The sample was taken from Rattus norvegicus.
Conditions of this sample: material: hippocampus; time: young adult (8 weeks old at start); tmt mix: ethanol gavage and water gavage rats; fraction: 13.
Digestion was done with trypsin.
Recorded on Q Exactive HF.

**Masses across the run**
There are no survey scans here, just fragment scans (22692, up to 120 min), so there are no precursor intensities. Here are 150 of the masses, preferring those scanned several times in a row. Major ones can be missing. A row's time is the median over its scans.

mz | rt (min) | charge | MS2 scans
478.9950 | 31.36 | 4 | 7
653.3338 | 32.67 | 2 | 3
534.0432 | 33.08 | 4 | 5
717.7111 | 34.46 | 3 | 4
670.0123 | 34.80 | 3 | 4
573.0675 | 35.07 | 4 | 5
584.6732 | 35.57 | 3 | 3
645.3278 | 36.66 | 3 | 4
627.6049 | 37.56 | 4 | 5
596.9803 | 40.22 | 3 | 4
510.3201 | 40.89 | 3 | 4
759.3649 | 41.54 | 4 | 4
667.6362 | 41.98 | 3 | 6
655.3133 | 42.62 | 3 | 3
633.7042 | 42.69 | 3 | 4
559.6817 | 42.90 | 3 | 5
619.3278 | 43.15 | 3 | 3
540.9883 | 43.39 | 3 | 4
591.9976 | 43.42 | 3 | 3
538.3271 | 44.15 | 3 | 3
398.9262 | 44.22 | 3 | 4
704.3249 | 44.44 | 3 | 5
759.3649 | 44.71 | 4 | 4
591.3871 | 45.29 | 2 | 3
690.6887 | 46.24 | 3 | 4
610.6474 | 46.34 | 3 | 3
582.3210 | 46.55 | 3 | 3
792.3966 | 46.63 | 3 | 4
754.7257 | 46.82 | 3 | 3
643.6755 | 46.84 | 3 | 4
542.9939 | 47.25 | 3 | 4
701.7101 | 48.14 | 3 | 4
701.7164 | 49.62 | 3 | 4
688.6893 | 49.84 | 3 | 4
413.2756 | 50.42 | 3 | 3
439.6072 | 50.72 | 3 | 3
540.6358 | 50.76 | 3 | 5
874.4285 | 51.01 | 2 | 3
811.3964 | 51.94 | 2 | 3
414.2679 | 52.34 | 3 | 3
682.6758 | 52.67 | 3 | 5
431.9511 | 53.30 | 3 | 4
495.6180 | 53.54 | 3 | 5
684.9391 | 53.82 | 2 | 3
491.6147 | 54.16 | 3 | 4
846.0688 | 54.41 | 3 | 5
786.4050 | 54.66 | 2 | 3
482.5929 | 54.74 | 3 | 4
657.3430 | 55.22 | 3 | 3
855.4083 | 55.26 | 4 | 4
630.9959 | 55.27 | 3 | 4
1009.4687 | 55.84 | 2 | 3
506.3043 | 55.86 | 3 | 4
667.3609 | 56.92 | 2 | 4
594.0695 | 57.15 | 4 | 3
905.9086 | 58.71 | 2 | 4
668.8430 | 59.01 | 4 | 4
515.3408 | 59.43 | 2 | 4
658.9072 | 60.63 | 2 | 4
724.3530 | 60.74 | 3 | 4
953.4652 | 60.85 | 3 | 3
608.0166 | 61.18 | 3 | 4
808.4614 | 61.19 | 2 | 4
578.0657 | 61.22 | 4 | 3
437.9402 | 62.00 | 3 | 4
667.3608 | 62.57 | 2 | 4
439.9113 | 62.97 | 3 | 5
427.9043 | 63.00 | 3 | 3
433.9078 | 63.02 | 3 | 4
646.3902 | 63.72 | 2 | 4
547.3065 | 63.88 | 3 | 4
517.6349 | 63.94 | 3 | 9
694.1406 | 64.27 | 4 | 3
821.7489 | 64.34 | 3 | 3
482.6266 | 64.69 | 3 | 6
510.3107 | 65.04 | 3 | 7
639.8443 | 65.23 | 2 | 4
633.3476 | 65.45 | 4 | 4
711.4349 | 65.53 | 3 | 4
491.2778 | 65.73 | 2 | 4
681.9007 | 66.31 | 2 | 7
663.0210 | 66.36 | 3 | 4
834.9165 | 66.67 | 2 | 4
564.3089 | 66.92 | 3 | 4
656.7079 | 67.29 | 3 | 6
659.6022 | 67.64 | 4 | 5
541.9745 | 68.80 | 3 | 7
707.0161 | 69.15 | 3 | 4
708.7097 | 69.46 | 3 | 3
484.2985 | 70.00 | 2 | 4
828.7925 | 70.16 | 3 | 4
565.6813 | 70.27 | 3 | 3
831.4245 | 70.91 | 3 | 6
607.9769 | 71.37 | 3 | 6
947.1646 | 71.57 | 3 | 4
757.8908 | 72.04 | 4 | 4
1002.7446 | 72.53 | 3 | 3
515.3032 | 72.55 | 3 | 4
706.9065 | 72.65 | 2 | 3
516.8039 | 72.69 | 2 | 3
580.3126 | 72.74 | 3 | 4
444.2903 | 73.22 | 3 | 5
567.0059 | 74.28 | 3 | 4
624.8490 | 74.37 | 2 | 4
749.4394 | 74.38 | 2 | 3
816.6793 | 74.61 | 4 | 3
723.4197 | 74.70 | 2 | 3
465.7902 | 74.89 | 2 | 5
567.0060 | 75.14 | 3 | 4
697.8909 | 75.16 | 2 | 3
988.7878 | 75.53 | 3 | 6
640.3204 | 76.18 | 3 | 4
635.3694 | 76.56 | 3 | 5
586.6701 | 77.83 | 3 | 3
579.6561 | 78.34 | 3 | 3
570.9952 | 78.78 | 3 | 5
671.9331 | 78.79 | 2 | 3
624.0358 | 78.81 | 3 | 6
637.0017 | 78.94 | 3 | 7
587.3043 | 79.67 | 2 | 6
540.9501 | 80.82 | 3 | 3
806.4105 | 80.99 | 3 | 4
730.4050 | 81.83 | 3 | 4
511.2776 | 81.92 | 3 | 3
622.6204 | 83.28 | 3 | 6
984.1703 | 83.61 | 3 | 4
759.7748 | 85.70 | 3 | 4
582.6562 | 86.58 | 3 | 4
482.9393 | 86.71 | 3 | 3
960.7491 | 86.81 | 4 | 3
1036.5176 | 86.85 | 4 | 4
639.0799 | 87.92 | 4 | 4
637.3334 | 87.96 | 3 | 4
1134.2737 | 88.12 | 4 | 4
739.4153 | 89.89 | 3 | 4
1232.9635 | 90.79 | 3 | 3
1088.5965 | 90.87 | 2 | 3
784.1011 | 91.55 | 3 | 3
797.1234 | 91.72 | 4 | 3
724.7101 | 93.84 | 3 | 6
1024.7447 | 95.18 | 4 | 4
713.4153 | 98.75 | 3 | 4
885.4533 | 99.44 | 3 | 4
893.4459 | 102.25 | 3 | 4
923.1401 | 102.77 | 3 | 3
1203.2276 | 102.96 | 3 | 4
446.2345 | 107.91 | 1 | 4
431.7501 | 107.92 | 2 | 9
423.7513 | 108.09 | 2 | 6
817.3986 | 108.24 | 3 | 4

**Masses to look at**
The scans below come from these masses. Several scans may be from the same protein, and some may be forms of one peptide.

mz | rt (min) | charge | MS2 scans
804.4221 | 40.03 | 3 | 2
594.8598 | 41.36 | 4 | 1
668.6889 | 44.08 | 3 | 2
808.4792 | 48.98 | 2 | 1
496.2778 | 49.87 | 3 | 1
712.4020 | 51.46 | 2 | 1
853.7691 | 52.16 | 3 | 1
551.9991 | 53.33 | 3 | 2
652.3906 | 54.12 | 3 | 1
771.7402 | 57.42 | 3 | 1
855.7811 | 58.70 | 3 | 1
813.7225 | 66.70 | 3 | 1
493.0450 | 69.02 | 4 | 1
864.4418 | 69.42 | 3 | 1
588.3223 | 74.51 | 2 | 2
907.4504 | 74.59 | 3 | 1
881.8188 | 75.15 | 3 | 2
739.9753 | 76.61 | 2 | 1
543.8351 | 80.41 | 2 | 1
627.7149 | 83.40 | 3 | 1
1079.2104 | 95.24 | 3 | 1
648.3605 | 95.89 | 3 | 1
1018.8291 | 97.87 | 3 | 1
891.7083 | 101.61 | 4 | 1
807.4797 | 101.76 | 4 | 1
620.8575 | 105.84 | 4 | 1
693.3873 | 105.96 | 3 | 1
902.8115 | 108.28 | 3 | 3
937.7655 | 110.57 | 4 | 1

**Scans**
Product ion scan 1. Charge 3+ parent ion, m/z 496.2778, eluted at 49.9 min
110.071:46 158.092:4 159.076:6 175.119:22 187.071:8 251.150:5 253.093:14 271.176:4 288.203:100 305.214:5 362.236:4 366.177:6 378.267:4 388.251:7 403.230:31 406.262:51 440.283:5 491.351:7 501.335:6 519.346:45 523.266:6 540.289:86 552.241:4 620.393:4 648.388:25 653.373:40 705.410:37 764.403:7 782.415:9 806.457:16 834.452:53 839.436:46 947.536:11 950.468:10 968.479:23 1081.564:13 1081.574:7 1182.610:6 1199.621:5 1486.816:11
Annotated peaks:
175.119,y1
288.203,y2
403.230,y3
540.289,y4
653.373,y5
782.415,y6
839.436,y7
968.479,y8
1081.564,y9
406.262,b1
519.346,b2
648.388,b3
705.410,b4
834.452,b5
947.536,b6
1199.621,b8
158.092,y1-NH3
271.176,y2-NH3
523.266,y4-NH3
764.403,y6-H2O
950.468,y8-H2O
501.335,b2-H2O
378.267,a1
491.351,a2
620.393,a3
806.457,a5
1486.816,parent
159.076,int(EG-CO)
187.071,int(EG)
251.150,int(LH)
253.093,int(HD)
366.177,int(LHD)
110.071,Imm-H
305.214,whole tag
Potential peptides:
1. (+304.21)-TLEGELHDLR | 99%

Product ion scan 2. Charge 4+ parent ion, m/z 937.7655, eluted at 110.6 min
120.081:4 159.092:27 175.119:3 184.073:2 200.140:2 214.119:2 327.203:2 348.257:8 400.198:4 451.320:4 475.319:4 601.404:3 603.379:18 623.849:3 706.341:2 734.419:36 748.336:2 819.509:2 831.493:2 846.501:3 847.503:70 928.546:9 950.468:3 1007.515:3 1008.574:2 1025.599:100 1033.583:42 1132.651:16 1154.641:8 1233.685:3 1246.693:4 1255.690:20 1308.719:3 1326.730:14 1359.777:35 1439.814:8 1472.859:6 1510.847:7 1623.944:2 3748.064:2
Annotated peaks:
175.119,y1
601.404,y5
831.493,y7
928.546,y8
1025.599,y9
1154.641,y10
1255.690,y11
1326.730,y12
1439.814,y13
1510.847,y14
1623.944,y15
475.319,b2
603.379,b3
734.419,b4
847.503,b5
1033.583,b6
1132.651,b7
1246.693,b8
1359.777,b9
1472.859,b10
1008.574,y9-NH3
348.257,a1
819.509,a5
214.119,int(VN)
327.203,int(VNL)
400.198,int(WVN)
120.081,Imm-F
159.092,Imm-W
Potential peptides:
1. (+304.21)-AVQMLWVNLIMDTFASLALATEPPTESLLLR | 99%

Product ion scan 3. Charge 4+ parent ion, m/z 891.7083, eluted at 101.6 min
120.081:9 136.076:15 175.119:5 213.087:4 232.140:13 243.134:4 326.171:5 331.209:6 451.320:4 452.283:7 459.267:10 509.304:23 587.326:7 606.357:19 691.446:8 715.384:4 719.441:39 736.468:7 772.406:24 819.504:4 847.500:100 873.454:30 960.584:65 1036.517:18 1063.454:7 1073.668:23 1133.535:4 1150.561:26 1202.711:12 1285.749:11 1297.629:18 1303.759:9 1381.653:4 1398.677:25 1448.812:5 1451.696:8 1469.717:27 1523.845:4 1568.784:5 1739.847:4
Annotated peaks:
175.119,y1
232.140,y2
331.209,y3
459.267,y5
587.326,y6
715.384,y7
772.406,y8
873.454,y9
1036.517,y10
1150.561,y11
1297.629,y12
1398.677,y13
1469.717,y14
1568.784,y15
1739.847,y17
452.283,b1
509.304,b2
606.357,b3
719.441,b4
847.500,b5
960.584,b6
1073.668,b7
1202.711,b8
1303.759,b9
1523.845,b11
1133.535,y11-NH3
1381.653,y13-NH3
1451.696,y14-H2O
1285.749,b9-H2O
1448.812,b10-H2O
691.446,a4
819.504,a5
243.134,int(LE)
120.081,Imm-F
136.076,Imm-Y
Potential peptides:
1. (+304.21)-FGPLQILETYGATEGNVATFNYTGQQGAVGR | 99%

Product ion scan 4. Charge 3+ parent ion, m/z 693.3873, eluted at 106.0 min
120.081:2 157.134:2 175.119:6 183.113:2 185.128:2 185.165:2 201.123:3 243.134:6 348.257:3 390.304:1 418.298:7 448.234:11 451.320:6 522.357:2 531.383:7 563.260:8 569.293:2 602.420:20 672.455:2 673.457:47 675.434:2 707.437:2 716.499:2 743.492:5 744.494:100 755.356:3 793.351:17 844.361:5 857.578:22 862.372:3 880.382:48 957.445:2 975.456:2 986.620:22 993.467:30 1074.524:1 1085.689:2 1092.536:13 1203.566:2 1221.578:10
Annotated peaks:
175.119,y1
448.234,y3
563.260,y4
793.351,y6
880.382,y7
993.467,y8
1092.536,y9
1221.578,y10
418.298,b1
531.383,b2
602.420,b3
673.457,b4
744.494,b5
857.578,b6
986.620,b7
1085.689,b8
862.372,y7-H2O
975.456,y8-H2O
1074.524,y9-H2O
1203.566,y10-H2O
390.304,a1
716.499,a5
157.134,int(LA-CO)
183.113,int(LS-H2O)
185.128,int(LA)
201.123,int(LS)
243.134,int(IE)
Potential peptides:
1. (+304.21)-ILAAAIEVLSTEDC(+57.02)IR | 99%

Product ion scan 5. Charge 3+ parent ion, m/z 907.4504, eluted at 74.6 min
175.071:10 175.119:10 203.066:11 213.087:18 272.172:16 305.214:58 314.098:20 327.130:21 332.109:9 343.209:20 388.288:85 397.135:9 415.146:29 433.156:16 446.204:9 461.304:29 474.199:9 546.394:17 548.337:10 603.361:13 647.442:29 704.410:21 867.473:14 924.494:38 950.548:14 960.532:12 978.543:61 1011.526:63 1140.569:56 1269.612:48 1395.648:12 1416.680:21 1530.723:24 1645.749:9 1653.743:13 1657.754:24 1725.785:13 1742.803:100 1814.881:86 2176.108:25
Annotated peaks:
175.119,y1
272.172,y2
343.209,y3
603.361,y5
704.410,y6
867.473,y7
924.494,y8
1011.526,y9
1140.569,y10
1269.612,y11
1416.680,y12
1530.723,y13
1645.749,y14
1742.803,y15
203.066,b2
332.109,b3
433.156,b4
978.543,b6
1725.785,y15-NH3
314.098,b3-H2O
415.146,b4-H2O
960.532,b6-H2O
175.071,a2
950.548,a6
213.087,int(PD)
327.130,int(PDN)
474.199,int(PDNF)
546.394,int(LK(+304.21))
647.442,int(TLK(+304.21))
305.214,whole tag
Potential peptides:
1. DSETLK(+304.21)PDNFEESGYTFIAPR | 99%

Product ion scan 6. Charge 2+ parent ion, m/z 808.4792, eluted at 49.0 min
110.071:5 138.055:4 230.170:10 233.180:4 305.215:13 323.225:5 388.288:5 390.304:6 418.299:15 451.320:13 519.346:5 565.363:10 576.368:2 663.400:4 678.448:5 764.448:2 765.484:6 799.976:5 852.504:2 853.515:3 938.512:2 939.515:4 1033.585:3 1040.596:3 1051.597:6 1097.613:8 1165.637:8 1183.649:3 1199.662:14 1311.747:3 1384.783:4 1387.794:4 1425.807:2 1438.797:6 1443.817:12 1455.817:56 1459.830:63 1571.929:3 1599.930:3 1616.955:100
Annotated peaks:
451.320,y1
565.363,y2
678.448,y3
765.484,y4
852.504,y5
1040.596,y7
1097.613,y8
418.299,b1
519.346,b2
576.368,b3
663.400,b4
764.448,b5
938.512,b7
1051.597,b8
1165.637,b9
1033.585,b8-H2O
390.304,a1
305.215,whole tag
Potential peptides:
1. (+304.21)-LTGSTSSLNK(+304.21) | 99%

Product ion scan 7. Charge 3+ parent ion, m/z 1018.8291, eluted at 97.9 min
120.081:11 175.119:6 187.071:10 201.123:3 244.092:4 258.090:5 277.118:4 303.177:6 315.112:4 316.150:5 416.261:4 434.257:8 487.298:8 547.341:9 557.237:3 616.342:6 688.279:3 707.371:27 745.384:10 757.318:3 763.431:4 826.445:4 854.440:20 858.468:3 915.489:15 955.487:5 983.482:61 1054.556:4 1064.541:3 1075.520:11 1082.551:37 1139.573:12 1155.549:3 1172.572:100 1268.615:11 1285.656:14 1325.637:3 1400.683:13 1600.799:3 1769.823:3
Annotated peaks:
175.119,y1
303.177,y2
416.261,y3
487.298,y4
616.342,y5
745.384,y6
858.468,y7
915.489,y8
1075.520,y9
1172.572,y10
1285.656,y11
1400.683,y12
1600.799,y14
434.257,b1
547.341,b2
707.371,b3
854.440,b4
983.482,b5
1082.551,b6
1139.573,b7
1268.615,b8
1325.637,b9
1769.823,b13
1155.549,y10-NH3
1064.541,b6-H2O
826.445,a4
955.487,a5
1054.556,a6
187.071,int(GE)
201.123,int(SL)
244.092,int(GEG)
258.090,int(PC(+57.02))
277.118,int(FE)
315.112,int(PC(+57.02)G)
316.150,int(SLD)
557.237,int(PC(+57.02)GLE)
120.081,Imm-F
Potential peptides:
1. (+304.21)-ELC(+57.02)FEVGEGESLDLPC(+57.02)GLEEAIQR | 99%

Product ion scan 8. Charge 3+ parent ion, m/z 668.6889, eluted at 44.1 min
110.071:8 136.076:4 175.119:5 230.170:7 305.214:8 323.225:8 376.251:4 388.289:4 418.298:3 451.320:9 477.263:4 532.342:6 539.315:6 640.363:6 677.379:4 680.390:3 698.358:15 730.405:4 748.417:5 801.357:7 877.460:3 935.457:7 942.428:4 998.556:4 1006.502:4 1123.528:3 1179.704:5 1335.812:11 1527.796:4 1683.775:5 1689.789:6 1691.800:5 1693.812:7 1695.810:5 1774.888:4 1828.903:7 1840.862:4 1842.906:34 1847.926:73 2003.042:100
Annotated peaks: none made
Potential peptides: unassigned

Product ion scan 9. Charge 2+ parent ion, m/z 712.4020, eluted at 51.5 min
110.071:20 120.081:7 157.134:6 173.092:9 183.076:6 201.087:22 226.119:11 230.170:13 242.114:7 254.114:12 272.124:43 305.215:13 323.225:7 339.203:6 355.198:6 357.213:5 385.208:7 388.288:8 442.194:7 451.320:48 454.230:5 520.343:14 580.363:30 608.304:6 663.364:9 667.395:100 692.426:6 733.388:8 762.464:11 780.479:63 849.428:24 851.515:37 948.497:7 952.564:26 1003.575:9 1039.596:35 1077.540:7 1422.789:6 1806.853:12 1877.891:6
Annotated peaks:
451.320,y1
580.363,y2
667.395,y3
780.479,y4
851.515,y5
952.564,y6
1039.596,y7
201.087,b2
272.124,b3
385.208,b4
762.464,y4-H2O
183.076,b2-H2O
254.114,b3-H2O
454.230,b5-H2O
173.092,a2
357.213,a4
305.215,whole tag
Potential peptides:
1. EAALSTALSEK(+304.21) | 99%

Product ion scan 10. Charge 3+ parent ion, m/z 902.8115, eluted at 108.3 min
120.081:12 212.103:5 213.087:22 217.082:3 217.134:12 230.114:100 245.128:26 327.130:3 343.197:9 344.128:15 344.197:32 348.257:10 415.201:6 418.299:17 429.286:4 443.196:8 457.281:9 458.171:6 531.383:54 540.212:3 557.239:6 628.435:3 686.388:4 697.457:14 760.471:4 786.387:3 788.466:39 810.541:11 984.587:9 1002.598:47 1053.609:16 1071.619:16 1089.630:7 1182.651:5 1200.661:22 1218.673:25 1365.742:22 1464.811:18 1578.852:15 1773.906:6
Annotated peaks:
230.114,y2
343.197,y3
686.388,y6
418.299,b1
531.383,b2
628.435,b3
788.466,b4
1002.598,b6
1089.630,b7
1218.673,b8
1365.742,b9
1464.811,b10
1578.852,b11
212.103,y2-H2O
213.087,y2-NH3
984.587,b6-H2O
1071.619,b7-H2O
1200.661,b8-H2O
1773.906,b13-NH3
760.471,a4
217.082,int(SE)
217.134,int(PF-CO)
245.128,int(PF)
327.130,int(NPD)
344.128,int(PDM)
344.197,int(VPF)
443.196,int(PDMV)
457.281,int(PFVL)
458.171,int(NPDM)
120.081,Imm-F
Potential peptides:
1. (+304.21)-ILPC(+57.02)LTSEFVNPDMVPFVLPN | 99%

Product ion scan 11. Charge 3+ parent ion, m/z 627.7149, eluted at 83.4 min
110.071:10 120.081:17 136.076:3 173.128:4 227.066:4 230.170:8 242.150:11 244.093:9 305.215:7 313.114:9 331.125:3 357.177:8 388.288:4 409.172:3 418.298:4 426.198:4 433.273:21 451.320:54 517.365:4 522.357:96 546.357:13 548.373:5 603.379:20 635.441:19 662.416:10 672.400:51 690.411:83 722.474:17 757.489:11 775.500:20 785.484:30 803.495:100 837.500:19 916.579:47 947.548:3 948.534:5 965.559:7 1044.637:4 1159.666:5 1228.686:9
Annotated peaks:
451.320,y1
522.357,y2
635.441,y3
722.474,y4
837.500,y5
965.559,y6
433.273,b1
546.357,b2
603.379,b3
690.411,b4
803.495,b5
916.579,b6
1044.637,b7
1159.666,b8
947.548,y6-H2O
948.534,y6-NH3
672.400,b4-H2O
785.484,b5-H2O
1228.686,b9-H2O
662.416,a4
775.500,a5
242.150,int(LQ)
244.093,int(QD)
313.114,int(QDS-H2O)
331.125,int(QDS)
357.177,int(LQD)
305.215,whole tag
Potential peptides:
1. (+304.21)-QLGSILQDSLAK(+304.21) | 99%

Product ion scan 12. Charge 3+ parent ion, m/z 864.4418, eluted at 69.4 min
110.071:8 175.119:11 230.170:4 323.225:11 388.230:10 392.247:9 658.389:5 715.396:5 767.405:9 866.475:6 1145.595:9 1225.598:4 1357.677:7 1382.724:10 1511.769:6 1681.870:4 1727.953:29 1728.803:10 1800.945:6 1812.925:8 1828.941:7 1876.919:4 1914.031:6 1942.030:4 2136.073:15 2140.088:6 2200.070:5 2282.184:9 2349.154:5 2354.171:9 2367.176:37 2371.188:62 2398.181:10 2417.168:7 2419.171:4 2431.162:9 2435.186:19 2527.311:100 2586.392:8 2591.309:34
Annotated peaks:
175.119,y1
388.230,y3
1876.919,y16
2200.070,y19
392.247,b1
715.396,b4
1382.724,b10
1511.769,b11
1681.870,b13
1828.941,b14
1942.030,b15
1145.595,y10-CH4SO
1357.677,y12-CH4SO
1812.925,y16-CH4SO
2136.073,y19-CH4SO
2140.088,b17-CH4SO
1800.945,a14
1914.031,a15
2591.309,parent
Potential peptides:
1. (+304.21)-SPPELGERPDEIGFIM(+15.99)DNVR | 90%

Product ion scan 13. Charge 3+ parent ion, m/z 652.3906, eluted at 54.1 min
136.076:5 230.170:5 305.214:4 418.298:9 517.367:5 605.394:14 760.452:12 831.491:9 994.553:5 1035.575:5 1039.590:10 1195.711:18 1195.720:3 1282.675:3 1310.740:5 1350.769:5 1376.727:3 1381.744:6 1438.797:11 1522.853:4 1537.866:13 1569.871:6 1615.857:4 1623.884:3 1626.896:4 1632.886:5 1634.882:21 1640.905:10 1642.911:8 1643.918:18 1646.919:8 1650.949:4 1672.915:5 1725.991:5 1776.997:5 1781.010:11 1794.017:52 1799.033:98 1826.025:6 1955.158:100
Annotated peaks:
605.394,y3
1195.711,y8
1310.740,y9
1438.797,y10
1537.866,y11
418.298,b1
517.367,b2
760.452,b4
831.491,b5
994.553,b6
1350.769,b9
1955.158,parent
136.076,Imm-Y
305.214,whole tag
Potential peptides:
1. (+304.21)-LVQDAYLSRPGK(+304.21) | 99%

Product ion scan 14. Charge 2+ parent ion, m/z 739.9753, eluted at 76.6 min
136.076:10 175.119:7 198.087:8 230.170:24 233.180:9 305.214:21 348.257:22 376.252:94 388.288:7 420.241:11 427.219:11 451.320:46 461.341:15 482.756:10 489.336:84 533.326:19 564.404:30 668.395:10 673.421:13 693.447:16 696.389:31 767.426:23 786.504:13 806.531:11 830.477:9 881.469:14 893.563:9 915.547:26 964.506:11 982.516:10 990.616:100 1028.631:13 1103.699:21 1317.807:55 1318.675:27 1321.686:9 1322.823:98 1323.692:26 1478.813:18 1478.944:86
Annotated peaks:
451.320,y1
564.404,y2
693.447,y3
806.531,y4
893.563,y5
990.616,y6
1103.699,y7
376.252,b1
489.336,b2
673.421,b4
786.504,b5
915.547,b6
1028.631,b7
348.257,a1
461.341,a2
1478.944,parent
427.219,int(PSLE)
305.214,whole tag
Potential peptides:
1. (+304.21)-ALPSLELK(+304.21) | 99%

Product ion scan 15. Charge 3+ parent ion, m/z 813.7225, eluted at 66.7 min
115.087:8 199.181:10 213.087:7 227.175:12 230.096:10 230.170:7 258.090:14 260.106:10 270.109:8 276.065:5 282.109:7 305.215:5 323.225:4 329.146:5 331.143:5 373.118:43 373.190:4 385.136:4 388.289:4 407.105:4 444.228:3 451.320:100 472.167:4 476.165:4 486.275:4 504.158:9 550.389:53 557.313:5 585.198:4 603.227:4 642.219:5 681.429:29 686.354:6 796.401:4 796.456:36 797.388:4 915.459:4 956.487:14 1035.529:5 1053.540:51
Annotated peaks:
451.320,y1
550.389,y2
681.429,y3
796.456,y4
956.487,y5
1053.540,y6
227.175,b2
486.275,b4
557.313,b5
686.354,b6
915.459,b8
1035.529,y6-H2O
796.401,b7-H2O
797.388,b7-NH3
199.181,a2
213.087,int(PD)
230.096,int(PC(+57.02)-CO)
258.090,int(PC(+57.02))
260.106,int(MQ)
270.109,int(DGP)
276.065,int(C(+57.02)D)
329.146,int(QAE)
331.143,int(MQA)
373.118,int(DPC(+57.02))
373.190,int(LMQ)
385.136,int(DGPD)
407.105,int(C(+57.02)DM)
444.228,int(LMQA)
504.158,int(PC(+57.02)DM)
585.198,int(PDPC(+57.02)D)
603.227,int(PC(+57.02)DMV)
305.215,whole tag
Potential peptides:
1. LLMQAEQTSDGPDPC(+57.02)DMVK(+304.21) | 99%

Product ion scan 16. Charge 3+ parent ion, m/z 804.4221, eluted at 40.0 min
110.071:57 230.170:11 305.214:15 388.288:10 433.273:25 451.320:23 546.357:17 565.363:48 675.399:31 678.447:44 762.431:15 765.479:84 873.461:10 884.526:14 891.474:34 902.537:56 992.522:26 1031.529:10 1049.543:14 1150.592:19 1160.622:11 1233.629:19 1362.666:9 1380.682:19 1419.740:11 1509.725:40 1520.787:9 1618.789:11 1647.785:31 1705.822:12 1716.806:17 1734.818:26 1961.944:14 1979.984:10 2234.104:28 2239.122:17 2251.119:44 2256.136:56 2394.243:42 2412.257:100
Annotated peaks:
451.320,y1
565.363,y2
678.447,y3
765.479,y4
902.537,y5
1160.622,y7
1419.740,y10
1520.787,y11
433.273,b1
546.357,b2
675.399,b3
762.431,b4
891.474,b5
992.522,b6
1049.543,b7
1150.592,b8
1380.682,b10
1509.725,b11
884.526,y5-H2O
873.461,b5-H2O
1031.529,b7-H2O
1233.629,b9-H2O
1362.666,b10-H2O
110.071,Imm-H
305.214,whole tag
Potential peptides:
1. (+304.21)-QLESETGTTEEHSLNK(+304.21) | 99%

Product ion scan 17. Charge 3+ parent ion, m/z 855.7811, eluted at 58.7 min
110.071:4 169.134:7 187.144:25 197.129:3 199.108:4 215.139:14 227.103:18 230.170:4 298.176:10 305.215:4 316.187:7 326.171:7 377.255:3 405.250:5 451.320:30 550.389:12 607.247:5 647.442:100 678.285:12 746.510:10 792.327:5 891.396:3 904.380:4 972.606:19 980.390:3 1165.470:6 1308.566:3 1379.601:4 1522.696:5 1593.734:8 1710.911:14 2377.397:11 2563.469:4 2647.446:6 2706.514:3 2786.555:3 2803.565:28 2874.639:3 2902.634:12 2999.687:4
Annotated peaks:
451.320,y1
550.389,y2
647.442,y3
746.510,y4
972.606,y6
215.139,b2
316.187,b3
1522.696,b13
1593.734,b14
197.129,b2-H2O
298.176,b3-H2O
187.144,a2
199.108,int(PE-CO)
227.103,int(PE)
326.171,int(PEV)
607.247,int(PEHEN)
678.285,int(PEHENA)
110.071,Imm-H
305.215,whole tag
Potential peptides:
1. TLTLNC(+57.02)VNPEHENAPEVPVK(+304.21) | 90%

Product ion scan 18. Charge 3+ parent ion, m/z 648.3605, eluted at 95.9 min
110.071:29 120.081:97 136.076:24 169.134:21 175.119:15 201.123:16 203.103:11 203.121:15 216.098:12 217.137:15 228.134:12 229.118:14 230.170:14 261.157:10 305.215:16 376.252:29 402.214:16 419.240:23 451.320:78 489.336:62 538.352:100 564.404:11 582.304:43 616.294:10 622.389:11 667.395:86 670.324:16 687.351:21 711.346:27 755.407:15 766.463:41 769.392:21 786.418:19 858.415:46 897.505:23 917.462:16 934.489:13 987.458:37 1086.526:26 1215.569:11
Annotated peaks:
451.320,y1
538.352,y2
667.395,y3
766.463,y4
897.505,y5
687.351,b6
786.418,b7
670.324,b6-NH3
769.392,b7-NH3
217.137,a2
201.123,int(VE-CO)
216.098,int(NT)
228.134,int(NL)
229.118,int(VE)
120.081,Imm-F
305.215,whole tag
Potential peptides:
1. LMNTNLVFIMVESK(+304.21) | 99%

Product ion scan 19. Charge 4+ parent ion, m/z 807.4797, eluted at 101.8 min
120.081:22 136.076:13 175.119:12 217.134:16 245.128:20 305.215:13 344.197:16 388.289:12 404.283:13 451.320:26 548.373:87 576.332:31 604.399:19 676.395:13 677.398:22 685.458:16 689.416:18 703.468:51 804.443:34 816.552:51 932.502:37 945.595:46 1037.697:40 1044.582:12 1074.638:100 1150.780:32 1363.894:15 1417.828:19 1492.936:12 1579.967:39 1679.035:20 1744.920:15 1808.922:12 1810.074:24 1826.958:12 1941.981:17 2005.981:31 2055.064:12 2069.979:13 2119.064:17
Annotated peaks:
451.320,y1
548.373,y2
1037.697,y4
1150.780,y5
1363.894,y7
1492.936,y8
1579.967,y9
1679.035,y10
1810.074,y11
404.283,b1
604.399,b3
703.468,b4
816.552,b5
945.595,b6
1074.638,b7
1417.828,b10
685.458,b4-H2O
217.134,int(PF-CO)
245.128,int(PF)
344.197,int(PFV)
120.081,Imm-F
305.215,whole tag
Potential peptides:
1. (+304.21)-VVTVLEEPFVMVSENVLGK(+304.21)PK(+304.21) | 99%

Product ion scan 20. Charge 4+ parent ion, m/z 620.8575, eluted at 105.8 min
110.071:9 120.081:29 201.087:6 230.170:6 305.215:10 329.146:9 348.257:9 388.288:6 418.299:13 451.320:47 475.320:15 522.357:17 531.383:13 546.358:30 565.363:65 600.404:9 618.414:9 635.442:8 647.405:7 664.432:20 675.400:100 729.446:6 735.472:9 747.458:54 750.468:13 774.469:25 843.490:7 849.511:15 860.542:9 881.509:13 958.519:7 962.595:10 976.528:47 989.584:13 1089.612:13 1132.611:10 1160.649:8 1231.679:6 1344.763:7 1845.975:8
Annotated peaks:
451.320,y1
522.357,y2
635.442,y3
750.468,y4
881.509,y5
1132.611,y7
1231.679,y8
1344.763,y9
418.299,b1
531.383,b2
618.414,b3
747.458,b4
860.542,b5
989.584,b6
1845.975,b13
600.404,b3-H2O
729.446,b4-H2O
110.071,Imm-H
120.081,Imm-F
305.215,whole tag
Potential peptides:
1. (+304.21)-LLSEIEFLVNHMDLAK(+304.21) | 99%

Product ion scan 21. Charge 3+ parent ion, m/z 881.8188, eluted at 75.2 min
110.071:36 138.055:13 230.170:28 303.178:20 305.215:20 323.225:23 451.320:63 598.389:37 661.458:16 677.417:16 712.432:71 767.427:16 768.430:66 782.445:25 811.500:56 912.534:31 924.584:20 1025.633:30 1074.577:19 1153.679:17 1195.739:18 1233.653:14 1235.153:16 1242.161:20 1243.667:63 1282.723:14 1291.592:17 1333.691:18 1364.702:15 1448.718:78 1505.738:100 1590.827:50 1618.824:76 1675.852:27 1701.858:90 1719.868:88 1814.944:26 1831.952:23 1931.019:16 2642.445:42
Annotated peaks:
451.320,y1
598.389,y2
712.432,y3
811.500,y4
924.584,y5
1025.633,y6
1195.739,y8
1333.691,b5
1448.718,b6
1505.738,b7
1618.824,b8
1719.868,b9
1701.858,b9-H2O
1814.944,b10-H2O
1590.827,a8
305.215,whole tag
Potential peptides:
1. (+304.21)-K(+304.21)FC(+57.02)C(+57.02)EDGITIVNFK(+304.21) | 99%

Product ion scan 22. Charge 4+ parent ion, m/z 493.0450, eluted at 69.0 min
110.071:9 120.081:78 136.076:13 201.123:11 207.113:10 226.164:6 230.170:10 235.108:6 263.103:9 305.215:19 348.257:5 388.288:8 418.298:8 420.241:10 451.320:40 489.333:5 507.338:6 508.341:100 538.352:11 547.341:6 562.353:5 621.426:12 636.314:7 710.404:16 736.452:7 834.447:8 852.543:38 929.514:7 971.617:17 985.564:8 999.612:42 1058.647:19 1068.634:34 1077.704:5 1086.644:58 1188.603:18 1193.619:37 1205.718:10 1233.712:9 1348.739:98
Annotated peaks:
451.320,y1
226.164,y1(2+)
508.341,y2
621.426,y3
736.452,y4
420.241,b1
852.543,b2
999.612,b3
1086.644,b4
1233.712,b5
1348.739,b6
1068.634,b4-H2O
971.617,a3
1058.647,a4
1205.718,a5
207.113,int(FS-CO)
235.108,int(FS)
263.103,int(FD)
120.081,Imm-F
305.215,whole tag
Potential peptides:
1. (+304.21)-DK(+304.21)FSFDLGK(+304.21) | 99%

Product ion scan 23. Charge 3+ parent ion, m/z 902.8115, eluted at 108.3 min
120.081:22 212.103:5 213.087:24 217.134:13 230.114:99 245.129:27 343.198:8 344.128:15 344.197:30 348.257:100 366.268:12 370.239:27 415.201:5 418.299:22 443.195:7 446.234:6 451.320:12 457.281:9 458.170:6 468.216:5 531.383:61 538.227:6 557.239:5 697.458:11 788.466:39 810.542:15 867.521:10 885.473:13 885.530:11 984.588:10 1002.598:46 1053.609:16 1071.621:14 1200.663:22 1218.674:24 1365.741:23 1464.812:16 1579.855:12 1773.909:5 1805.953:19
Same precursor as scan 10 and at about the same time. Recurring here: scan 10's b2, b4, b6, b8, b9, b10, y2 and y3.
Annotated peaks:
230.114,y2
343.198,y3
418.299,b1
531.383,b2
788.466,b4
1002.598,b6
1218.674,b8
1365.741,b9
1464.812,b10
212.103,y2-H2O
213.087,y2-NH3
984.588,b6-H2O
1071.621,b7-H2O
1200.663,b8-H2O
1773.909,b13-NH3
217.134,int(PF-CO)
245.129,int(PF)
344.128,int(PDM)
344.197,int(VPF)
443.195,int(PDMV)
457.281,int(PFVL)
458.170,int(NPDM)
120.081,Imm-F
Potential peptides:
1. (+304.21)-ILPC(+57.02)LTSEFVNPDMVPFVLPN | 90%

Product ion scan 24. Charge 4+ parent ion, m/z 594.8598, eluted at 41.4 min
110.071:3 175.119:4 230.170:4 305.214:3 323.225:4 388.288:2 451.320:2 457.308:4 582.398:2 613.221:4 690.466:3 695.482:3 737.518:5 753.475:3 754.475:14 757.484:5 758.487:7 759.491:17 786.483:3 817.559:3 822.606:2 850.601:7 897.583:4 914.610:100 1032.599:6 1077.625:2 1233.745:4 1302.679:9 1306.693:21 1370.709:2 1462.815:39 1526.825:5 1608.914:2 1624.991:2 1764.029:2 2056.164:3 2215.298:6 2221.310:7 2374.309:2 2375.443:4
Annotated peaks:
175.119,y1
817.559,y4
914.610,y5
1526.825,y12
737.518,b1
850.601,b2
1233.745,b7
1462.815,b9
897.583,y5-NH3
822.606,a2
305.214,whole tag
Potential peptides:
1. (+304.21)-K(+304.21)LPGGGDNDPPLK(+304.21)R | 90%

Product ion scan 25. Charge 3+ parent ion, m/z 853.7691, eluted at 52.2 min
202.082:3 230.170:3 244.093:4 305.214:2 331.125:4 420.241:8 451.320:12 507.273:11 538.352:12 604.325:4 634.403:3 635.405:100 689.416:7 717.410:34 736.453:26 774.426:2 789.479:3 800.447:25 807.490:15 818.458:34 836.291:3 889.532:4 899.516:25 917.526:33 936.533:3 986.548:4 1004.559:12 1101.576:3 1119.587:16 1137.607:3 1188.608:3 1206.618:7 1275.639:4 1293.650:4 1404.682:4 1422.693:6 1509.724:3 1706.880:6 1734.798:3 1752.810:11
Annotated peaks:
451.320,y1
538.352,y2
635.405,y3
736.453,y4
807.490,y5
936.533,y6
1137.607,y8
420.241,b1
507.273,b2
604.325,b3
717.410,b4
818.458,b5
917.526,b6
1004.559,b7
1119.587,b8
1206.618,b9
1293.650,b10
1422.693,b11
1509.724,b12
1752.810,b14
789.479,y5-H2O
800.447,b5-H2O
899.516,b6-H2O
986.548,b7-H2O
1101.576,b8-H2O
1188.608,b9-H2O
1275.639,b10-H2O
1404.682,b11-H2O
1734.798,b14-H2O
689.416,a4
889.532,a6
202.082,int(SN)
244.093,int(NE)
331.125,int(ESN)
305.214,whole tag
Potential peptides:
1. (+304.21)-DSPITVSDSSESNEATPSK(+304.21) | 99%

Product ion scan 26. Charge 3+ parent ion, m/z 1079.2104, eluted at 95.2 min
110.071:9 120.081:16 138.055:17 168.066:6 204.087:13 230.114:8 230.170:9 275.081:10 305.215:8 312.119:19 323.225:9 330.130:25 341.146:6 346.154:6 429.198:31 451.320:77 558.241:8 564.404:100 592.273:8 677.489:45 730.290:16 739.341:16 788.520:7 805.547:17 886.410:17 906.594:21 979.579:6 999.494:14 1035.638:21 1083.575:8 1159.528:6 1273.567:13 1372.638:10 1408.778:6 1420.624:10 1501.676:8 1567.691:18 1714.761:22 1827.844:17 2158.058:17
Annotated peaks:
451.320,y1
564.404,y2
677.489,y3
805.547,y4
906.594,y5
1035.638,y6
1408.778,y10
330.130,b3
429.198,b4
558.241,b5
730.290,b7
1420.624,b13
1567.691,b14
1714.761,b15
1827.844,b16
788.520,y4-NH3
312.119,b3-H2O
1273.567,b12-H2O
230.114,int(TQ)
275.081,int(C(+57.02)GG)
592.273,int(PVHEE)
739.341,int(PVHEEF)
110.071,Imm-H
120.081,Imm-F
305.215,whole tag
Potential peptides:
1. (+42.01)-ASEVEDGVPVHEEFFLC(+57.02)GGVETQIIK(+304.21) | 99%

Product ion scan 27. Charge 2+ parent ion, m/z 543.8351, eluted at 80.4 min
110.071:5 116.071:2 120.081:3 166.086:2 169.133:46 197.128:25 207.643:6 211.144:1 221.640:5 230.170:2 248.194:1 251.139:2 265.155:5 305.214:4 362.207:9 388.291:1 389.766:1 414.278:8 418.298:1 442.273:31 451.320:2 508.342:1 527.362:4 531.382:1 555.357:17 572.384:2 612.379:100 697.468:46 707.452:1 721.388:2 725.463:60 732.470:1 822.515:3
Annotated peaks:
166.086,y1
265.155,y2
362.207,y3
442.273,b1
555.357,b2
612.379,b3
725.463,b4
822.515,b5
707.452,b4-H2O
414.278,a1
527.362,a2
697.468,a4
169.133,int(PV-CO)
197.128,int(PV)
211.144,int(LP)
110.071,Imm-H
120.081,Imm-F
305.214,whole tag
Potential peptides:
1. (+304.21)-HLGLPVF | 99%

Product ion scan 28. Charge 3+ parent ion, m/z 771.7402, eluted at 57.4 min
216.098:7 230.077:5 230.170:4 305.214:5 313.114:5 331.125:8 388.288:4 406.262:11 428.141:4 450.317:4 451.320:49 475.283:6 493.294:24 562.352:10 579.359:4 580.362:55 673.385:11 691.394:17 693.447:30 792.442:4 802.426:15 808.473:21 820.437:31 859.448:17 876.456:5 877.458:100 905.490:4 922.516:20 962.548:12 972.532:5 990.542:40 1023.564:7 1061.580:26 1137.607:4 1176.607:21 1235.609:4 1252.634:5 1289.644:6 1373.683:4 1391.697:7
Annotated peaks:
451.320,y1
580.362,y2
693.447,y3
808.473,y4
922.516,y5
1023.564,y6
1137.607,y7
1252.634,y8
406.262,b1
493.294,b2
691.394,b4
820.437,b5
877.458,b6
990.542,b7
1061.580,b8
1176.607,b9
1391.697,b11
905.490,y5-NH3
1235.609,y8-NH3
475.283,b2-H2O
673.385,b4-H2O
802.426,b5-H2O
859.448,b6-H2O
972.532,b7-H2O
1373.683,b11-H2O
562.352,a3
792.442,a5
962.548,a7
216.098,int(NT)
230.077,int(DN)
313.114,int(DNT-H2O)
331.125,int(DNT)
305.214,whole tag
Potential peptides:
1. (+304.21)-TSPTEGLADNTNDLEK(+304.21) | 99%

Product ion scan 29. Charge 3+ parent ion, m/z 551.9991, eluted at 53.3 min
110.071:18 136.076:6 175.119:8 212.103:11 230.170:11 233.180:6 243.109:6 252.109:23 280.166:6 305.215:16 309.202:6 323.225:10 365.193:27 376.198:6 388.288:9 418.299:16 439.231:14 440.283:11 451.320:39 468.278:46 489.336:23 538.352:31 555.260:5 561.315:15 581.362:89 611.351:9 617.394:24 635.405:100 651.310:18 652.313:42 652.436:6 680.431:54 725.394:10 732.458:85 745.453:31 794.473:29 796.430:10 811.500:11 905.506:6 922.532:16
Annotated peaks:
451.320,y1
538.352,y2
635.405,y3
732.458,y4
468.278,b1
581.362,b2
680.431,b3
794.473,b4
922.532,b5
617.394,y3-H2O
309.202,y3-H2O(2+)
905.506,b5-NH3
440.283,a1
652.436,a3
243.109,int(NQ)
439.231,int(VNQP)
136.076,Imm-Y
305.215,whole tag
Potential peptides:
1. (+304.21)-YLVNQPPSK(+304.21) | 99%

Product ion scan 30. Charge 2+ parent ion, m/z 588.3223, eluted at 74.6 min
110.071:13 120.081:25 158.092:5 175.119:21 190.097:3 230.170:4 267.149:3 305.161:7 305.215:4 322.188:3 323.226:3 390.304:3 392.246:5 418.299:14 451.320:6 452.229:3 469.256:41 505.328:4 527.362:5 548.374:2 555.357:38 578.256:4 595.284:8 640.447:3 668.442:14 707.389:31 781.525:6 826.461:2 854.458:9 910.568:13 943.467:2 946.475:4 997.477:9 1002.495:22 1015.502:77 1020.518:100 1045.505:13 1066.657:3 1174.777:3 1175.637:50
Annotated peaks:
175.119,y1
322.188,y2
469.256,y3
392.246,b1
505.328,b2
707.389,b4
854.458,b5
158.092,y1-NH3
305.161,y2-NH3
452.229,y3-NH3
826.461,a5
1175.637,parent
120.081,Imm-F
305.215,whole tag
Potential peptides:
1. (+304.21)-SISDFFR | 99%

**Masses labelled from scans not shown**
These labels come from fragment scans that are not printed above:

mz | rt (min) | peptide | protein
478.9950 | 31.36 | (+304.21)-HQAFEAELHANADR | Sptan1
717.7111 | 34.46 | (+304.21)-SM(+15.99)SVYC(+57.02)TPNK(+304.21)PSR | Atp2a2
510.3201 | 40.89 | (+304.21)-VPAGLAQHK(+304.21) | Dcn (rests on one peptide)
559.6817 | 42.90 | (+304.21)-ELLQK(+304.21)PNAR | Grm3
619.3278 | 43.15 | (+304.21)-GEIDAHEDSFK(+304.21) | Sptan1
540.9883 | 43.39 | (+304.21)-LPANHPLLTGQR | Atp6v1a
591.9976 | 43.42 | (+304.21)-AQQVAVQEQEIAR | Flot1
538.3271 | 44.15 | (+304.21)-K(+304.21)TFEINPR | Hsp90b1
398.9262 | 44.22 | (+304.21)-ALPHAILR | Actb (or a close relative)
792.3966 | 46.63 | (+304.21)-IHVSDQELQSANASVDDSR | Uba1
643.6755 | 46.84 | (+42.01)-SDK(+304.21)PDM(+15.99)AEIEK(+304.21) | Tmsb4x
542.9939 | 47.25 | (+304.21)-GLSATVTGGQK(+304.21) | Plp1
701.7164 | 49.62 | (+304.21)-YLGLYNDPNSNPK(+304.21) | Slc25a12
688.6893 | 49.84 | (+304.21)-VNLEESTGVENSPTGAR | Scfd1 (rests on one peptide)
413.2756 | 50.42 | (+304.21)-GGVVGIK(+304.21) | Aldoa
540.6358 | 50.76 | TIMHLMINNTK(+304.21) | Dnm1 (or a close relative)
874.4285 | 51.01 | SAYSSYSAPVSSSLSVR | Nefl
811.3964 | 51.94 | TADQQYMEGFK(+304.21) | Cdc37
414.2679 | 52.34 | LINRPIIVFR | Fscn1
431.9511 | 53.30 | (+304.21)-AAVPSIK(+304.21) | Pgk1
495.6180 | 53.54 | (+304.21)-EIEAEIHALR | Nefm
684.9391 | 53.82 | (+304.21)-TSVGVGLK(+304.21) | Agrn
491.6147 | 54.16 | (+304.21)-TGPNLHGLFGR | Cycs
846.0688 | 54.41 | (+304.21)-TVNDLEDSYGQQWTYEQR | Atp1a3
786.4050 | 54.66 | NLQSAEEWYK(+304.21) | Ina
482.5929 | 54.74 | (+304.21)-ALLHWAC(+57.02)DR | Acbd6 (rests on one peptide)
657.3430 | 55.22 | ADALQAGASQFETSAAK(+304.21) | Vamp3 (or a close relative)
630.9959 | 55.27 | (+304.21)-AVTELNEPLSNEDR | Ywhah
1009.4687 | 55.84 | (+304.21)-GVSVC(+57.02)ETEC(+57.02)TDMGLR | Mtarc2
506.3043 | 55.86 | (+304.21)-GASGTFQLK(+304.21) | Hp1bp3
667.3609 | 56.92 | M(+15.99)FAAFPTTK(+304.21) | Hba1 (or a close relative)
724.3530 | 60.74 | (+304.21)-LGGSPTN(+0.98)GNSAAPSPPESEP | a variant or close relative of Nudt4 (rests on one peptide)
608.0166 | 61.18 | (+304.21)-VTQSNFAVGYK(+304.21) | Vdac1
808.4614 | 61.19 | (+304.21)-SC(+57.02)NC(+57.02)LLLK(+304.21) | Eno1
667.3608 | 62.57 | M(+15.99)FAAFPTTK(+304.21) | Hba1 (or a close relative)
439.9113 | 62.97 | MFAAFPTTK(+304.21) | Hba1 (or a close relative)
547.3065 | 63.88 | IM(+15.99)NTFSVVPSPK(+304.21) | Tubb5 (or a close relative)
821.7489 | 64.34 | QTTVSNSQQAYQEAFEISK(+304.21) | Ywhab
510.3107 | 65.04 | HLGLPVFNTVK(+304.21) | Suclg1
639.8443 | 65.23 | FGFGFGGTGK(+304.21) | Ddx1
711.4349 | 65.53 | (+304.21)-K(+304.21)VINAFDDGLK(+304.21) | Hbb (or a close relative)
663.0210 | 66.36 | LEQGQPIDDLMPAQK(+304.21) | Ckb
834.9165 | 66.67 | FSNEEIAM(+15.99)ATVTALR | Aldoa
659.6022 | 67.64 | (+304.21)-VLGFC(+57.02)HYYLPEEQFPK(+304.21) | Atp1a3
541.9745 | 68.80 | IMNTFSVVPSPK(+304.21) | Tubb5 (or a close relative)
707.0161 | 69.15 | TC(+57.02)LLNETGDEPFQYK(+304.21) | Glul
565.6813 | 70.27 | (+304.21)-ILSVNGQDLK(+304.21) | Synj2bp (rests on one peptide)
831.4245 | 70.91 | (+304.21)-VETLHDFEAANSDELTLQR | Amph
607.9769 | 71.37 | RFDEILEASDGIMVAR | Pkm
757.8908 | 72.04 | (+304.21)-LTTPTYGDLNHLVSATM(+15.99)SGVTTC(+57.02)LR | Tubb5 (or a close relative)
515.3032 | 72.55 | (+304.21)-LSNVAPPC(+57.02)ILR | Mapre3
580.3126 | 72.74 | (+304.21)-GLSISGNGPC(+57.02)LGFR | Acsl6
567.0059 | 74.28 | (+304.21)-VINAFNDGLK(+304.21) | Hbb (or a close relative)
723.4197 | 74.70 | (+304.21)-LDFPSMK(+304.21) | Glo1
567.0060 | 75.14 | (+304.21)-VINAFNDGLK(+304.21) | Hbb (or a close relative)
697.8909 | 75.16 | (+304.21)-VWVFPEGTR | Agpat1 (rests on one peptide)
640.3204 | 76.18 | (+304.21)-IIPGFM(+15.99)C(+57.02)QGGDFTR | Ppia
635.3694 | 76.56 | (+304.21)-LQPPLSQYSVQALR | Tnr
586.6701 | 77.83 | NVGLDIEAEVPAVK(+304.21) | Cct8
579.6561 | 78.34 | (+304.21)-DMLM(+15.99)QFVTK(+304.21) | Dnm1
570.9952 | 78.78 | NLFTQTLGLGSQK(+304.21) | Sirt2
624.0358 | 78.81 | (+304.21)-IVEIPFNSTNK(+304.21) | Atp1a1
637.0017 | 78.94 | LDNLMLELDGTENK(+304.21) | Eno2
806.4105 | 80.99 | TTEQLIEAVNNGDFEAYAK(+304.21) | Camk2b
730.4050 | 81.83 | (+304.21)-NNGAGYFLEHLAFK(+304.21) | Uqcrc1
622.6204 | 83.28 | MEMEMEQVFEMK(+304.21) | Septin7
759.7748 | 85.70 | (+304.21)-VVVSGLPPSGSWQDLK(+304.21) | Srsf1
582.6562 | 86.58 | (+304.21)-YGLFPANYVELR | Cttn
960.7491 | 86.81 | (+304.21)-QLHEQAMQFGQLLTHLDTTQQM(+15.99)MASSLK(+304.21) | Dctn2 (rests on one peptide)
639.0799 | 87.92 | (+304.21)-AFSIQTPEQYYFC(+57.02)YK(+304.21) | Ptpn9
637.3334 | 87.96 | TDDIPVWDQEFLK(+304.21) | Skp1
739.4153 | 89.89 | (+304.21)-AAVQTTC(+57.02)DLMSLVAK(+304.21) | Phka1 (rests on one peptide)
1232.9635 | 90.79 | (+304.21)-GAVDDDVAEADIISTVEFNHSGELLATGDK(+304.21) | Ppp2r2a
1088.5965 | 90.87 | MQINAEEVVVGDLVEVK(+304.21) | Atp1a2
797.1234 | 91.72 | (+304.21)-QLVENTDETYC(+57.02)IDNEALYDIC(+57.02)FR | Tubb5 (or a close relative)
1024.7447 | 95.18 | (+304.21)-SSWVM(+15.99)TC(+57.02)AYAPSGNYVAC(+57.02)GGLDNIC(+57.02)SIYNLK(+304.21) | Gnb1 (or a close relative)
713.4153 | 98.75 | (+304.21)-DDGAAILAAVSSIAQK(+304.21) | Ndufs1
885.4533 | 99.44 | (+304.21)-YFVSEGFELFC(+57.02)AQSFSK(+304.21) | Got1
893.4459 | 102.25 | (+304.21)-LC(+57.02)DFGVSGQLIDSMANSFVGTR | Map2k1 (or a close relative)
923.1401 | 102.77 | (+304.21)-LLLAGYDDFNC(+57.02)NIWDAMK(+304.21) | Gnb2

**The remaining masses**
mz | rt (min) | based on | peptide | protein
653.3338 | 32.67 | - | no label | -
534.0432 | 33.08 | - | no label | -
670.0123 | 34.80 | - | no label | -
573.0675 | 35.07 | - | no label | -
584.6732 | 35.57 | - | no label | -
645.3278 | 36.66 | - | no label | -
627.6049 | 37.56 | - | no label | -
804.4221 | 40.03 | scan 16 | (+304.21)-QLESETGTTEEHSLNK(+304.21) | Fchsd2
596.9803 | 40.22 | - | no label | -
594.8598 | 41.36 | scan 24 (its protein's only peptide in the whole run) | (+304.21)-K(+304.21)LPGGGDNDPPLK(+304.21)R | Zc3h11a (rests on one peptide)
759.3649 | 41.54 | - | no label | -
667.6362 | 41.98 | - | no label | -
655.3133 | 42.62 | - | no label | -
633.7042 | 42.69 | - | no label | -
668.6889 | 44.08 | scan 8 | no label | -
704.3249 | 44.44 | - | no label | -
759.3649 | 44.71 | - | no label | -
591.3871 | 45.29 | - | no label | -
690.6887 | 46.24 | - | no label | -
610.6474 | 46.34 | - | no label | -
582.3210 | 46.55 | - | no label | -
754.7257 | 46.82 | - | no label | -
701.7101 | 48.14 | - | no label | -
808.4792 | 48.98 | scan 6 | (+304.21)-LTGSTSSLNK(+304.21) | Exoc1
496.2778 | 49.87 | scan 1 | (+304.21)-TLEGELHDLR | Lmna
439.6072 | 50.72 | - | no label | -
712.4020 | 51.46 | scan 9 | EAALSTALSEK(+304.21) | Lmna
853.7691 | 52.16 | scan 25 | (+304.21)-DSPITVSDSSESNEATPSK(+304.21) | Nwd2
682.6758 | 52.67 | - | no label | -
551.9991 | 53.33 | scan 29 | (+304.21)-YLVNQPPSK(+304.21) | Slc27a3
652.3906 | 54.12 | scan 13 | (+304.21)-LVQDAYLSRPGK(+304.21) | Plxna1
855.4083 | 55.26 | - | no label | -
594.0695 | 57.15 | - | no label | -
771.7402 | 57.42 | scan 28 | (+304.21)-TSPTEGLADNTNDLEK(+304.21) | Atp2b3
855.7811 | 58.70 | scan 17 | TLTLNC(+57.02)VNPEHENAPEVPVK(+304.21) | Plxna1
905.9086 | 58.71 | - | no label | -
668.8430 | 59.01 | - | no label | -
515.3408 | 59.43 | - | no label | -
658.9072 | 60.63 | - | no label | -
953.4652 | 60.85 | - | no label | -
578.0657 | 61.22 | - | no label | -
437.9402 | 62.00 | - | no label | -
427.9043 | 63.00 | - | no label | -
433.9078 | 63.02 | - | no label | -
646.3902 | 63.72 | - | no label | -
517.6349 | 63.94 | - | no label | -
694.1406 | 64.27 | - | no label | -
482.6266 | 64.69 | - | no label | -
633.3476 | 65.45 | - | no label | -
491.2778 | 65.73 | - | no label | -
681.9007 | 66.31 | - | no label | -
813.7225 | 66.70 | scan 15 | LLMQAEQTSDGPDPC(+57.02)DMVK(+304.21) | Cacna2d1
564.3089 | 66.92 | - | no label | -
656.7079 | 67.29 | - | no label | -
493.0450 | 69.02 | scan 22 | (+304.21)-DK(+304.21)FSFDLGK(+304.21) | Fkbp4
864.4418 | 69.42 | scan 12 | (+304.21)-SPPELGERPDEIGFIM(+15.99)DNVR | Plxna1
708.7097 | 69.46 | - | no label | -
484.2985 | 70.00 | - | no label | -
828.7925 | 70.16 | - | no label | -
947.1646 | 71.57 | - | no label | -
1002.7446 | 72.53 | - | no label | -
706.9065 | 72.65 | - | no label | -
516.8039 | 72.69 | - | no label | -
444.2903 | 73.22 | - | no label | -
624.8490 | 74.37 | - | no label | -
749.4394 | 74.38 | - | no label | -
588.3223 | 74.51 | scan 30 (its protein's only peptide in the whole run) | (+304.21)-SISDFFR | Armcx3 (rests on one peptide)
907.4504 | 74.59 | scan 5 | DSETLK(+304.21)PDNFEESGYTFIAPR | Cacna2d1
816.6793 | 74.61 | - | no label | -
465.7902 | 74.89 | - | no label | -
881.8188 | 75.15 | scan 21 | (+304.21)-K(+304.21)FC(+57.02)C(+57.02)EDGITIVNFK(+304.21) | Nwd2
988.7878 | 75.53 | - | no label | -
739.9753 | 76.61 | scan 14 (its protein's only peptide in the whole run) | (+304.21)-ALPSLELK(+304.21) | Dmac2l (rests on one peptide)
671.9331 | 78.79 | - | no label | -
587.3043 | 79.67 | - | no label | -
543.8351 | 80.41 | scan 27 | (+304.21)-HLGLPVF | Suclg1
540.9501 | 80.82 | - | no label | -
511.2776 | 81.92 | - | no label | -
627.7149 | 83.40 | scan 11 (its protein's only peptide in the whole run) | (+304.21)-QLGSILQDSLAK(+304.21) | Pcm1 (rests on one peptide)
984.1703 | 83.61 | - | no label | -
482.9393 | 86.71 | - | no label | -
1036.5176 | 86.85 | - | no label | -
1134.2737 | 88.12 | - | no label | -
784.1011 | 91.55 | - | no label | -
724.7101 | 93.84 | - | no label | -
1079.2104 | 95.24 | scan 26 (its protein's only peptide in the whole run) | (+42.01)-ASEVEDGVPVHEEFFLC(+57.02)GGVETQIIK(+304.21) | Ldah (rests on one peptide)
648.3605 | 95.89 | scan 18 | LMNTNLVFIMVESK(+304.21) | Cacna2d1
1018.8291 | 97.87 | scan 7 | (+304.21)-ELC(+57.02)FEVGEGESLDLPC(+57.02)GLEEAIQR | Fkbp4
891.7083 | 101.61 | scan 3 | (+304.21)-FGPLQILETYGATEGNVATFNYTGQQGAVGR | Slc27a3
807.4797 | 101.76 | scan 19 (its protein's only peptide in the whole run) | (+304.21)-VVTVLEEPFVMVSENVLGK(+304.21)PK(+304.21) | Grid2 (rests on one peptide)
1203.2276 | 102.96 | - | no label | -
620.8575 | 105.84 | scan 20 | (+304.21)-LLSEIEFLVNHMDLAK(+304.21) | Exoc1
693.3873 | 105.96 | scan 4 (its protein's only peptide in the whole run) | (+304.21)-ILAAAIEVLSTEDC(+57.02)IR | Pars2 (rests on one peptide)
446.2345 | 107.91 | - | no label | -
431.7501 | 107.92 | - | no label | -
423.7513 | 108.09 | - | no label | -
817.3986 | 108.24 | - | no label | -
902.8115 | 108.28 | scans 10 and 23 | (+304.21)-ILPC(+57.02)LTSEFVNPDMVPFVLPN | Scyl2
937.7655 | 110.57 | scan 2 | (+304.21)-AVQMLWVNLIMDTFASLALATEPPTESLLLR | Atp2b3

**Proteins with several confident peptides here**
- Scans 1 and 9: 2 peptides of Prelamin-A/C (Lmna, P48679). These scans cover residues 145-155 and 157-166 of its 665 residues.
- Scans 2 and 28: 2 peptides of Plasma membrane calcium-transporting ATPase 3 (Atp2b3, Q64568). These scans cover residues 65-80 and 881-911 of its 1258 residues.
- Scans 3 and 29: 2 peptides of long-chain-fatty-acid--CoA ligase (Slc27a3, A6J6L8). These scans cover residues 365-373 and 400-430 of its 667 residues.
- Scans 5, 15 and 18: 3 peptides of Voltage-dependent calcium channel subunit alpha-2/delta-1 (Cacna2d1, P54290). These scans cover residues 632-652, 996-1009 and 1018-1036 of its 1091 residues.
- Scans 6 and 20: 2 peptides of Exocyst complex component 1 (Exoc1, A0A8I5ZLJ5). These scans cover residues 276-291 and 492-501 of its 919 residues.
- Scans 7 and 22: 2 peptides of Peptidyl-prolyl cis-trans isomerase FKBP4 (Fkbp4, Q9QVC8). These scans cover residues 75-83 and 187-210 of its 458 residues.
- Scans 12, 13 and 17: 3 peptides of Plexin-A1 (Plxna1, A0A8I6AGW9). These scans cover residues 410-421, 1214-1233 and 1601-1620 of its 1995 residues.
- Scans 21 and 25: 2 peptides of NACHT and WD repeat domain containing 2 (Nwd2, A0A0G2JZT1). These scans cover residues 1484-1497 and 1712-1730 of its 1754 residues.